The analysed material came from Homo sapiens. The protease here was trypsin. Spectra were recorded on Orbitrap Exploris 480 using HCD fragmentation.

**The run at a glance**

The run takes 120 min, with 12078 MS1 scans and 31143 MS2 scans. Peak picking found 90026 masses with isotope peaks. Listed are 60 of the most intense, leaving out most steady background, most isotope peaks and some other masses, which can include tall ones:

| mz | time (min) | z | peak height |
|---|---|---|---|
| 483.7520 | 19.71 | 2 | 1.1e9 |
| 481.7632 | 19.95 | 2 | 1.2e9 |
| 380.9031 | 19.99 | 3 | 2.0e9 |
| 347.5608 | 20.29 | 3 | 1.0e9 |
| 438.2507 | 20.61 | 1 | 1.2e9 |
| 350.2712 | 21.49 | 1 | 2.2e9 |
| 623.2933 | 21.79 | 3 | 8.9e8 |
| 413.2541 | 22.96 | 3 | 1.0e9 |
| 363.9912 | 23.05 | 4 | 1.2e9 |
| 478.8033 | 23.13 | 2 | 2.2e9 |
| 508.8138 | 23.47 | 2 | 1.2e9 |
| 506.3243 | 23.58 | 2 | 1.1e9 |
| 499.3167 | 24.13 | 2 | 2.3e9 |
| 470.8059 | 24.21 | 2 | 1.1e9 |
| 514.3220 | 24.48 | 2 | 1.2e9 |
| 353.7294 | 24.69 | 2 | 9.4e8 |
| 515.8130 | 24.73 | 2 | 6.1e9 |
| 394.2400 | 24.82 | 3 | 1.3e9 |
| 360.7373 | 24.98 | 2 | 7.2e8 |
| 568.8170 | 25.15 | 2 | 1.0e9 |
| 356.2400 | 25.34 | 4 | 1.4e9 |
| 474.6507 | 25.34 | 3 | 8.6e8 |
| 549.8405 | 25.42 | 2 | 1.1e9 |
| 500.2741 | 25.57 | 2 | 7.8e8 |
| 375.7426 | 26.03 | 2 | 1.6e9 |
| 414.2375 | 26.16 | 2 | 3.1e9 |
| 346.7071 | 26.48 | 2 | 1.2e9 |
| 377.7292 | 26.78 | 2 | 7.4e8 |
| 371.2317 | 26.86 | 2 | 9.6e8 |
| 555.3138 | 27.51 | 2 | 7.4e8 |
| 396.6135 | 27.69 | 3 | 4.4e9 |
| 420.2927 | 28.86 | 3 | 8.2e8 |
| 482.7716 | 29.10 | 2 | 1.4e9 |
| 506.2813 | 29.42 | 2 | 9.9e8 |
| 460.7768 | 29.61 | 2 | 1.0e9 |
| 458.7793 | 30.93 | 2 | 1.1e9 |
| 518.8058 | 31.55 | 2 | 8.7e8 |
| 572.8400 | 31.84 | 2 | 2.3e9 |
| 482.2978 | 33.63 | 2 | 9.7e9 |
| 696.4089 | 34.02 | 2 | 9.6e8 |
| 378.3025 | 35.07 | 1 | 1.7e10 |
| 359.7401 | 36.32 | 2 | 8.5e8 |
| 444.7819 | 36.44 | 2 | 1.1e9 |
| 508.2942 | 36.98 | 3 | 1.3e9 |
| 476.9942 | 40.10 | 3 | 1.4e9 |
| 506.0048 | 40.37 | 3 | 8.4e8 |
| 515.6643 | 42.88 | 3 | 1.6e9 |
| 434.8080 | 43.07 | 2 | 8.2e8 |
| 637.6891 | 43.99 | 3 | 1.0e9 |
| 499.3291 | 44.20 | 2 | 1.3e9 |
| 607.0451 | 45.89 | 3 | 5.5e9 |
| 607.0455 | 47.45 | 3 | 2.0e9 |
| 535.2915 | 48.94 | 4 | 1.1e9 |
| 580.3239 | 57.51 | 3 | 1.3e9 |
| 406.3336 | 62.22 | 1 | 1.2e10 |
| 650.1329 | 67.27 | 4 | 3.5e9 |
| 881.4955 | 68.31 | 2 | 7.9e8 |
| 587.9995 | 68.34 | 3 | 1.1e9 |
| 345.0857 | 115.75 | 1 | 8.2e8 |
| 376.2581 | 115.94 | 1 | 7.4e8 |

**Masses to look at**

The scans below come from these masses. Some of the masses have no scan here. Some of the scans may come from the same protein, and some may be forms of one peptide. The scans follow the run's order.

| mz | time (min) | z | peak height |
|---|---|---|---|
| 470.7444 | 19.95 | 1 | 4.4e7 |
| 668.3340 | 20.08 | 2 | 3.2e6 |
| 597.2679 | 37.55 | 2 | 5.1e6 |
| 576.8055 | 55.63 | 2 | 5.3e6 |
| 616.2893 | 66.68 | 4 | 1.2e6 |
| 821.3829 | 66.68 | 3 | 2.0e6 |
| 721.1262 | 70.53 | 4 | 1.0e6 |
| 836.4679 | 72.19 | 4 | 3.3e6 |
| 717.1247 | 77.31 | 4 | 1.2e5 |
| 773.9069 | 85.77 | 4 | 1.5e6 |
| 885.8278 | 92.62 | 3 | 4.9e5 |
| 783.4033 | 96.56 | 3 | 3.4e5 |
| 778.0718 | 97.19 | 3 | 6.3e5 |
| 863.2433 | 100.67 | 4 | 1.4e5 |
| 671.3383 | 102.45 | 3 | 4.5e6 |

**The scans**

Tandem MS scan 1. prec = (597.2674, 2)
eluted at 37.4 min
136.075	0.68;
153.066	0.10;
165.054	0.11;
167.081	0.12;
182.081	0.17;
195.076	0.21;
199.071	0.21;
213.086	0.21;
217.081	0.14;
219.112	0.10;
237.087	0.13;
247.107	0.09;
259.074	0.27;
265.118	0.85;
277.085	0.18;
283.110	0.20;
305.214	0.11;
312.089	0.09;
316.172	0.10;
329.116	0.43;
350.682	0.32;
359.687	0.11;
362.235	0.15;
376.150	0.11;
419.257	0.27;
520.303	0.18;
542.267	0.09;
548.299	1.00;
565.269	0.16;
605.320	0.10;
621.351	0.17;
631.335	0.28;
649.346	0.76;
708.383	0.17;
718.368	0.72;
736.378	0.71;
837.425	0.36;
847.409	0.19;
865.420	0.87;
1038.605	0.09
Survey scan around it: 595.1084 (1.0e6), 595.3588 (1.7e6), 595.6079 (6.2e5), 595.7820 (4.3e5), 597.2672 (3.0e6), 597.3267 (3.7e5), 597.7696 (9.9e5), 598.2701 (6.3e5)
Ranked matches:
1. [TMTpro]-GGETSEM[Oxidation]Y (0.99)
What each peak is: imm Y = 136.08, y1 = 182.08, int SE-H2O = 199.07, int SE = 217.08, int EM[Oxidation]-H2O = 259.07, y2-CH4SO = 265.12, int EM[Oxidation] = 277.09, tag ion = 305.21, y2 = 329.12, b1 = 362.24, b2 = 419.26, a3 = 520.30, b3 = 548.30, prec-CH4SO++ = 565.27, a4 = 621.35, b4-H2O = 631.34, b4 = 649.35, a5 = 708.38, b5-H2O = 718.37, b5 = 736.38, a6 = 837.43, b6-H2O = 847.41, b6 = 865.42

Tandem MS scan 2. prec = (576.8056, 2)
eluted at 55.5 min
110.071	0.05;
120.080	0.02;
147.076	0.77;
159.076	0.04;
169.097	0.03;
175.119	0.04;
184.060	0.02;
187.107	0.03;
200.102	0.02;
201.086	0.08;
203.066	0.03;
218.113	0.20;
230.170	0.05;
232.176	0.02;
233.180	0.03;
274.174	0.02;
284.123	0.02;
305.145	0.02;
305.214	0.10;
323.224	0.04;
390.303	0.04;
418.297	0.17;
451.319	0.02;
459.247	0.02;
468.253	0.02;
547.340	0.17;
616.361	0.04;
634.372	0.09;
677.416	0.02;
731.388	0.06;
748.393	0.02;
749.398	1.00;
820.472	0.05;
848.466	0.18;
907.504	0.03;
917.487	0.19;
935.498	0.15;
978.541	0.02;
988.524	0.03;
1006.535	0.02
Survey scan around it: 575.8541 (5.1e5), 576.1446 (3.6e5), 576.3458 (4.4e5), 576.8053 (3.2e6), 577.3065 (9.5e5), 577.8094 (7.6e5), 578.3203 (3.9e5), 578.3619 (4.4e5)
Ranked matches:
1. [TMTpro]-LESDVSAQ (0.99)
What each peak is: y1 = 147.08, int SA = 159.08, int VS-H2O = 169.10, int VS = 187.11, y2-H2O = 200.10, y2-NH3 = 201.09, int SD = 203.07, y2 = 218.11, y3 = 305.15, tag ion = 305.21, a1 = 390.30, b1 = 418.30, b2 = 547.34, b3-H2O = 616.36, b3 = 634.37, b4-H2O = 731.39, b4 = 749.40, a5 = 820.47, b5 = 848.47, a6 = 907.50, b6-H2O = 917.49, b6 = 935.50, a7 = 978.54, b7-H2O = 988.52, b7 = 1006.54

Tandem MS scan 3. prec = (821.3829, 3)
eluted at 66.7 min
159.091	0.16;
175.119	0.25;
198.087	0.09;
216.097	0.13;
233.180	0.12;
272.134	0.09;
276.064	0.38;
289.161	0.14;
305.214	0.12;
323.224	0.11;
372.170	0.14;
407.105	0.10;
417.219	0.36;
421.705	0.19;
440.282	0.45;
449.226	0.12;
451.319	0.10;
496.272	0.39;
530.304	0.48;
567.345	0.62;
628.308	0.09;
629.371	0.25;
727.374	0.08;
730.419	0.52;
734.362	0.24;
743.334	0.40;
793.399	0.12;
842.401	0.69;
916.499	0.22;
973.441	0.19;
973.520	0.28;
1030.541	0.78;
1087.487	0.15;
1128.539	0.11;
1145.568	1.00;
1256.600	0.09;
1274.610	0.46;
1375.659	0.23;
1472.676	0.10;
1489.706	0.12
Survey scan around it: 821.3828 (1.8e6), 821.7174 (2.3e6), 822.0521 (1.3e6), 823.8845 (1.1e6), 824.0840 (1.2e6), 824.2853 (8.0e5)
Ranked matches:
1. [TMTpro]-VYC[Carbamidomethyl]DMNTEN[Deamidated]GGWTVIQNR (0.99)
What each peak is: imm W = 159.09, y1 = 175.12, int NT-H2O = 198.09, int NT = 216.10, y2-NH3 = 272.13, int C[Carbamidomethyl]D = 276.06, y2 = 289.16, tag ion = 305.21, int C[Carbamidomethyl]DM = 407.11, y3 = 417.22, y4 = 530.30, b2 = 567.35, y5 = 629.37, b3 = 727.37, y6 = 730.42, b4 = 842.40, y7 = 916.50, b5 = 973.44, y8 = 973.52, y9 = 1030.54, b6 = 1087.49, y10-NH3 = 1128.54, y10 = 1145.57, y11-H2O = 1256.60, y11 = 1274.61, y12 = 1375.66, y13-NH3 = 1472.68, y13 = 1489.71

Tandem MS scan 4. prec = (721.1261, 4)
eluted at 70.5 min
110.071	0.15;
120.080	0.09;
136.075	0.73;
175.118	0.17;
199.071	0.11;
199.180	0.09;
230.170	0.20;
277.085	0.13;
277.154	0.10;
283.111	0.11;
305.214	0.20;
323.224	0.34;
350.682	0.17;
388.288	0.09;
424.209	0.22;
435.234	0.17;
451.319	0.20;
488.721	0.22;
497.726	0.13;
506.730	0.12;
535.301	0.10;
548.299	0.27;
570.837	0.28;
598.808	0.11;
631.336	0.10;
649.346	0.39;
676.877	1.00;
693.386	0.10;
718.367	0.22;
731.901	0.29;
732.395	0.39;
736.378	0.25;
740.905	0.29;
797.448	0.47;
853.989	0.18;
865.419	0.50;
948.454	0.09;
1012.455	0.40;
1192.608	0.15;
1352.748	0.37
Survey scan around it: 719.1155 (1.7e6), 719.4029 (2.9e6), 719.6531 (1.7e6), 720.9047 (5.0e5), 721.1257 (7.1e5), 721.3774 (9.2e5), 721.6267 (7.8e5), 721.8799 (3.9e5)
Compared with scan 1, the neutral mass is about 1687.96 Da heavier. Shared peaks include that scan's b3, b4, b5 and b6.
Ranked matches:
1. [TMTpro]-GGETSEM[Oxidation]YLIQPDSSVK[TMTpro]PYR (0.99)
What each peak is: imm Y = 136.08, y1 = 175.12, int EM[Oxidation] = 277.09, int YL = 277.15, tag ion = 305.21, y3 = 435.23, b3 = 548.30, y7++ = 570.84, b4-H2O = 631.34, b4 = 649.35, y9++ = 676.88, b5-H2O = 718.37, y10-H2O++ = 731.90, y10-NH3++ = 732.40, b5 = 736.38, y10++ = 740.91, y11++ = 797.45, y12++ = 853.99, b6 = 865.42, b7-CH4SO = 948.45, b7 = 1012.46, y9 = 1352.75

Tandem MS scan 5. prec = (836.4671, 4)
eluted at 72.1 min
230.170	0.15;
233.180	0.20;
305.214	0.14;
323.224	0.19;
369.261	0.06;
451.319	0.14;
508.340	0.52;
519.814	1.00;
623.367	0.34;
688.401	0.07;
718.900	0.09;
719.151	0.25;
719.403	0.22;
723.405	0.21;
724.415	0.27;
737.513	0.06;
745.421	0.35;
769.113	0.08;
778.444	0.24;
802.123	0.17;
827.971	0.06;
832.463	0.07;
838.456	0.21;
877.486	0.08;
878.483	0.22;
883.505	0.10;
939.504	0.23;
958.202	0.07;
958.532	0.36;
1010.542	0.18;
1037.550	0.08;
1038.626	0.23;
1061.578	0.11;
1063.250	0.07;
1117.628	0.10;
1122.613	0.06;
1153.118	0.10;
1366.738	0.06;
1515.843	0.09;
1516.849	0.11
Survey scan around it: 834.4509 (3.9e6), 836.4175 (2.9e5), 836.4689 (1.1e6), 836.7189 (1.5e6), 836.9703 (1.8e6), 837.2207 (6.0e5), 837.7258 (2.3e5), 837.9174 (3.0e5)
Ranked matches:
1. [TMTpro]-K[TMTpro]WDPYK[TMTpro]QGFGNVATNTDGK[TMTpro] (0.99)
What each peak is: tag ion = 305.21, b1++ = 369.26, y1 = 451.32, y2 = 508.34, b3++ = 519.81, y3 = 623.37, b9+++ = 688.40, y4 = 724.42, b1 = 737.51, b11+++ = 745.42, b12+++ = 778.44, b13+++ = 802.12, y5 = 838.46, y6 = 939.50, y7 = 1010.54, b3 = 1038.63, b11++ = 1117.63, y16++ = 1153.12

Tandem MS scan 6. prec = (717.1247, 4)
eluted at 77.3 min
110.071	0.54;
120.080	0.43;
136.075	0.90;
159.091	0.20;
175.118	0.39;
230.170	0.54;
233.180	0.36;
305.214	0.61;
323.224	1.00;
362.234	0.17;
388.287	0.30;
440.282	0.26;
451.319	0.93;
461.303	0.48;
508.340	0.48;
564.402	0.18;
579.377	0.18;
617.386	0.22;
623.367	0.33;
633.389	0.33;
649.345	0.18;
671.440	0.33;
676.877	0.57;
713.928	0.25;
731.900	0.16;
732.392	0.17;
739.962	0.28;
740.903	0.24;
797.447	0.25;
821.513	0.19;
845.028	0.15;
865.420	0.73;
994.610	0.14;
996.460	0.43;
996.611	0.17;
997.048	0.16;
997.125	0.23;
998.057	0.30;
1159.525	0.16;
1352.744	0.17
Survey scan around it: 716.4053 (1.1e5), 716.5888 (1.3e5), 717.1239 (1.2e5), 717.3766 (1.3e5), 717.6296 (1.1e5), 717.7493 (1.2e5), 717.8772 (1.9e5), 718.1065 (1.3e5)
Relative to scan 4, the neutral mass is about 16.01 Da lighter. The peaks in common include scan 4's b4, b6, y1, y9, y9++, y10++ and y11++. Moved by the same mass: that scan's b7 to 996.46.
Ranked matches:
1. [TMTpro]-GGETSEMYLIQPDSSVK[TMTpro]PYR (0.90)
What each peak is: imm Y = 136.08, y1 = 175.12, tag ion = 305.21, b1 = 362.23, b4 = 649.35, y9++ = 676.88, y10-H2O++ = 731.90, y10-NH3++ = 732.39, y10++ = 740.90, y11++ = 797.45, b6 = 865.42, b7 = 996.46, b8 = 1159.53, y9 = 1352.74

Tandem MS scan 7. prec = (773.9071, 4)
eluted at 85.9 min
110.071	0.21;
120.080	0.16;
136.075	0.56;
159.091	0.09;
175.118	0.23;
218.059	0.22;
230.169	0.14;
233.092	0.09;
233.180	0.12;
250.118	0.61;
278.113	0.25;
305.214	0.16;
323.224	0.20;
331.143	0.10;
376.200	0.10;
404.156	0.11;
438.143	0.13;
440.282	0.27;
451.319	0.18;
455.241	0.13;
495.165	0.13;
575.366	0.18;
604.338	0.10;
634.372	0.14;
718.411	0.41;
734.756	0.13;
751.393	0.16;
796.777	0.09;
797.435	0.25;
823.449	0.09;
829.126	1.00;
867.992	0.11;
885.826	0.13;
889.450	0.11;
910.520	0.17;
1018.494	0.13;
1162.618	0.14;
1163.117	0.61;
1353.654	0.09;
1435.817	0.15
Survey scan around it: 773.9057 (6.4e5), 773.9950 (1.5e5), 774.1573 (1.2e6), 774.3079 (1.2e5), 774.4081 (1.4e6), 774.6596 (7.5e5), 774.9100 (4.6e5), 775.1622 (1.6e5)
Ranked matches:
1. [TMTpro]-NYC[Carbamidomethyl]GLPGEYWLGNDK[TMTpro]ISQLTR (0.90)
What each peak is: imm Y = 136.08, imm W = 159.09, y1 = 175.12, tag ion = 305.21, int C[Carbamidomethyl]GL = 331.14, y7++ = 575.37, y5 = 604.34, y10++ = 718.41, y12++ = 867.99, y10 = 1435.82

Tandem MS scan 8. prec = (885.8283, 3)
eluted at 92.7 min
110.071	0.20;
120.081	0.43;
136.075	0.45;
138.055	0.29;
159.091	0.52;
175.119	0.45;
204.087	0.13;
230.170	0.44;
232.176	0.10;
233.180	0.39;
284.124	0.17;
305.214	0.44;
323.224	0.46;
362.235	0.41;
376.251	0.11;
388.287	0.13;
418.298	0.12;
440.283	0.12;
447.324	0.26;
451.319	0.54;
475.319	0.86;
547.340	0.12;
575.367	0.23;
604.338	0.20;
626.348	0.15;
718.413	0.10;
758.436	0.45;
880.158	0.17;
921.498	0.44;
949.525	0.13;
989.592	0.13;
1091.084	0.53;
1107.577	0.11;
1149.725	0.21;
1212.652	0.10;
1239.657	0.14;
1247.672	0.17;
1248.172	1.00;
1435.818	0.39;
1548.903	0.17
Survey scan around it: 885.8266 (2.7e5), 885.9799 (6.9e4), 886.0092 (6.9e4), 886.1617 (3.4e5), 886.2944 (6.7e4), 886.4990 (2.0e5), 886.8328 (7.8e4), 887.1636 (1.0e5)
Compared with scan 7, the neutral mass is about 437.14 Da lighter. Shared peaks include that scan's y1, y5, y7++, y10 and y10++.
Ranked matches:
1. [TMTpro]-GLPGEYWLGNDK[TMTpro]ISQLTR (0.99)
What each peak is: imm Y = 136.08, imm W = 159.09, y1 = 175.12, int PGE = 284.12, tag ion = 305.21, b1 = 362.24, a2 = 447.32, b2 = 475.32, y7++ = 575.37, y5 = 604.34, y10++ = 718.41, b5 = 758.44, prec-NH3+++ = 880.16, b6 = 921.50, y13++ = 949.53, y16++ = 1091.08, b7 = 1107.58, y7 = 1149.73, y10 = 1435.82, y11 = 1548.90

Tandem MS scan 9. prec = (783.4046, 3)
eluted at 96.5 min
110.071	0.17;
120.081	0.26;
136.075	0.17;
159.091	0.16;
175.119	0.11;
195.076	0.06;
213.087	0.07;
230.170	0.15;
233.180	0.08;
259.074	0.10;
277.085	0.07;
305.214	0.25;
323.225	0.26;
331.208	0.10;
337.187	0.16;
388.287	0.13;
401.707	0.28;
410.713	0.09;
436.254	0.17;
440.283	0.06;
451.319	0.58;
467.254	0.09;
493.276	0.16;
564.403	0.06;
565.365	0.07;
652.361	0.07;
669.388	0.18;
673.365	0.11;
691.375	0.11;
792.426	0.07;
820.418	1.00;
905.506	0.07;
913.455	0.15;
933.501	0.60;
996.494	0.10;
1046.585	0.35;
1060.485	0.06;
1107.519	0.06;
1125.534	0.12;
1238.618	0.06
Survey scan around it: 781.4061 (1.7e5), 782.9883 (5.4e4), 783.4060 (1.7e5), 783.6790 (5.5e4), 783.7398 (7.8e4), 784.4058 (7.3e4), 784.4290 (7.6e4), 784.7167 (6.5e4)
Ranked matches:
1. [TMTpro]-MGPTELLIEM[Oxidation]EDW[Dioxidation]K[TMTpro] (0.90)
What each peak is: imm W = 159.09, int EM[Oxidation]-H2O = 259.07, int EM[Oxidation] = 277.09, tag ion = 305.21, b1 = 436.25, y1 = 451.32, b2 = 493.28, y2-NH3 = 652.36, y2 = 669.39, b4-H2O = 673.37, b4 = 691.38, a5 = 792.43, b5 = 820.42, a6 = 905.51, y4 = 913.46, b6 = 933.50, y5-CH4SO = 996.49, b7 = 1046.59, y5 = 1060.49, y6-CH4SO = 1125.53, y7-CH4SO = 1238.62

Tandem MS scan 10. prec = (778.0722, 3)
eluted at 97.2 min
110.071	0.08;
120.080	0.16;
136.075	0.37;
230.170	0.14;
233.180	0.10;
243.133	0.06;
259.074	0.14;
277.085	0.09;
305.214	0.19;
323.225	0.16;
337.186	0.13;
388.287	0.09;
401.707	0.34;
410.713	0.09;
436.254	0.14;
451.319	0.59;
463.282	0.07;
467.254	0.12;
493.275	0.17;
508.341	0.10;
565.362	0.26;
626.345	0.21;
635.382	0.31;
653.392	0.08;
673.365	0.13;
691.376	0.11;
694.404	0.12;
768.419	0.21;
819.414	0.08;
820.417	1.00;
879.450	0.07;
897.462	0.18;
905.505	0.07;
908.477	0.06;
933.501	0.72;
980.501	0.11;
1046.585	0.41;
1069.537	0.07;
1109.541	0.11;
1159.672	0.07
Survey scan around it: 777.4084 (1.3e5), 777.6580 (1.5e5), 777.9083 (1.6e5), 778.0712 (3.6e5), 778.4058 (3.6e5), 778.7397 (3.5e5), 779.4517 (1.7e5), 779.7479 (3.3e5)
Against scan 9, the neutral mass is about 16.00 Da lighter. Recurring here: that scan's b1, b2, b4, b5, b6, b7 and y1. Shifted by that mass: scan 9's y2 to 653.39, y4 to 897.46.
Ranked matches:
1. [TMTpro]-MGPTELLIEM[Oxidation]EDW[Oxidation]K[TMTpro] (0.90)
What each peak is: int EL = 243.13, int EM[Oxidation]-H2O = 259.07, int EM[Oxidation] = 277.09, tag ion = 305.21, b1 = 436.25, y1 = 451.32, b2 = 493.28, y2-H2O = 635.38, y2 = 653.39, b4-H2O = 673.37, b4 = 691.38, y3 = 768.42, b5 = 820.42, y4-H2O = 879.45, y4 = 897.46, a6 = 905.51, b6 = 933.50, y5-CH4SO = 980.50, b7 = 1046.59, y6-CH4SO = 1109.54, b8 = 1159.67

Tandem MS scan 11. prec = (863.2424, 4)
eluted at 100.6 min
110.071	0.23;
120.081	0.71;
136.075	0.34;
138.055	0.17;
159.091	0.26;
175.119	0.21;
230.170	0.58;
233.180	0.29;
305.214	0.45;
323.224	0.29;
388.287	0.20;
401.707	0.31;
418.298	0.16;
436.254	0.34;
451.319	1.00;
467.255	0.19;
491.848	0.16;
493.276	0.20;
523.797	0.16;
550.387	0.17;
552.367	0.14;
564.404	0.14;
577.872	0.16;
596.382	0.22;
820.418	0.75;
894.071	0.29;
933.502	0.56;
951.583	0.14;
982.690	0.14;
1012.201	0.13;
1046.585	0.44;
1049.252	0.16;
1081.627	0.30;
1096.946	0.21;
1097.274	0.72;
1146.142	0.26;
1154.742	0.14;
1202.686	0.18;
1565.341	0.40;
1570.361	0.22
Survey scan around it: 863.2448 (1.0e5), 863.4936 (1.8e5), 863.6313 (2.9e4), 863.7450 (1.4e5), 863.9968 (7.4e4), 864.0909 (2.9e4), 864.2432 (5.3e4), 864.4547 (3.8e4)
Ranked matches: not identified

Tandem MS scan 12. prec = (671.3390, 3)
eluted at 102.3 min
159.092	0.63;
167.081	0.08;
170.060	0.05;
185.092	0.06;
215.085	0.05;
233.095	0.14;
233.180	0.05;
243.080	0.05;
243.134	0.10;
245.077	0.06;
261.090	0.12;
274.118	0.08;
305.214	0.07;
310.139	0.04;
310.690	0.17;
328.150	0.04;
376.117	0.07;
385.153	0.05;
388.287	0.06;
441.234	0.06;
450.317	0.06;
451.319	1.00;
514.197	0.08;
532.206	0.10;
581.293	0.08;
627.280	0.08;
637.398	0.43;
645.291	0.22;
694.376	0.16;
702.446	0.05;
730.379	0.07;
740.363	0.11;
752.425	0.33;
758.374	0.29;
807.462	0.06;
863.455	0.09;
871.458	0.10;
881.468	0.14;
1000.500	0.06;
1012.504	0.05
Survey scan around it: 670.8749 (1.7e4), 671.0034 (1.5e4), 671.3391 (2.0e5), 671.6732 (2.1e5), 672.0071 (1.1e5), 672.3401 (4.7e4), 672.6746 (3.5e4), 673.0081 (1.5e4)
Ranked matches:
1. M[Oxidation]GPTELLIEMEDWK[TMTpro] (0.75)
2. MGP[Oxidation]TELLIEMEDWK[TMTpro] (0.20)
The site of the modification is ambiguous.
What each peak is for the first candidate: imm W = 159.09, int EM-CO = 233.10, int EM-H2O = 243.08, int EL = 243.13, int ED = 245.08, int EM = 261.09, a3 = 274.12, tag ion = 305.21, int PTE-H2O = 310.14, y2-NH3++ = 310.69, int PTE = 328.15, int MED = 376.12, b4-H2O = 385.15, y4++ = 441.23, y1 = 451.32, b5-H2O = 514.20, b5 = 532.21, b6-CH4SO = 581.29, b6-H2O = 627.28, y2 = 637.40, b6 = 645.29, b7-CH4SO = 694.38, a7 = 730.38, b7-H2O = 740.36, y3 = 752.43, b7 = 758.37, b8-CH4SO = 807.46, y4-H2O = 863.46, b8 = 871.46, y4 = 881.47, b9 = 1000.50, y5 = 1012.50

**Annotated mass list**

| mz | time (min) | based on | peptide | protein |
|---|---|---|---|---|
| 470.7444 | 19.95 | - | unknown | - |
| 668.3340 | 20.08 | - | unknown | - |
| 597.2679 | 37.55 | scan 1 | [TMTpro]-GGETSEM[Oxidation]Y | FGB |
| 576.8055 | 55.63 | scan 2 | [TMTpro]-LESDVSAQ | FGB |
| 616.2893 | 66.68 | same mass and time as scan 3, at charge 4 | [TMTpro]-VYC[Carbamidomethyl]DMNTEN[Deamidated]GGWTVIQNR | FGB |
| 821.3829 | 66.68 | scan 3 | [TMTpro]-VYC[Carbamidomethyl]DMNTEN[Deamidated]GGWTVIQNR | FGB |
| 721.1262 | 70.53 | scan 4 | [TMTpro]-GGETSEM[Oxidation]YLIQPDSSVK[TMTpro]PYR | FGB |
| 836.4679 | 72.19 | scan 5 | [TMTpro]-K[TMTpro]WDPYK[TMTpro]QGFGNVATNTDGK[TMTpro] | FGB |
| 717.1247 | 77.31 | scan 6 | [TMTpro]-GGETSEMYLIQPDSSVK[TMTpro]PYR | FGB |
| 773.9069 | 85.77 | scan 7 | [TMTpro]-NYC[Carbamidomethyl]GLPGEYWLGNDK[TMTpro]ISQLTR | FGB |
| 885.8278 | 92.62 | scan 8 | [TMTpro]-GLPGEYWLGNDK[TMTpro]ISQLTR | FGB |
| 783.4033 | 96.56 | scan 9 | [TMTpro]-MGPTELLIEM[Oxidation]EDW[Dioxidation]K[TMTpro] | FGB |
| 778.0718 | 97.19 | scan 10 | [TMTpro]-MGPTELLIEM[Oxidation]EDW[Oxidation]K[TMTpro] | FGB |
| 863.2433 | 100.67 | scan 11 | unknown | - |
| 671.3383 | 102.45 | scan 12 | M[Oxidation]GPTELLIEMEDWK[TMTpro] (site uncertain) | FGB |

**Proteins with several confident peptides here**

- Scans 1, 2, 3, 4, 5, 6, 7, 8, 9, 10 and 12: 8 peptides of Fibrinogen beta chain (FGB, P02675). These scans cover residues 212-219, 248-285 and 295-348 of its 491 residues.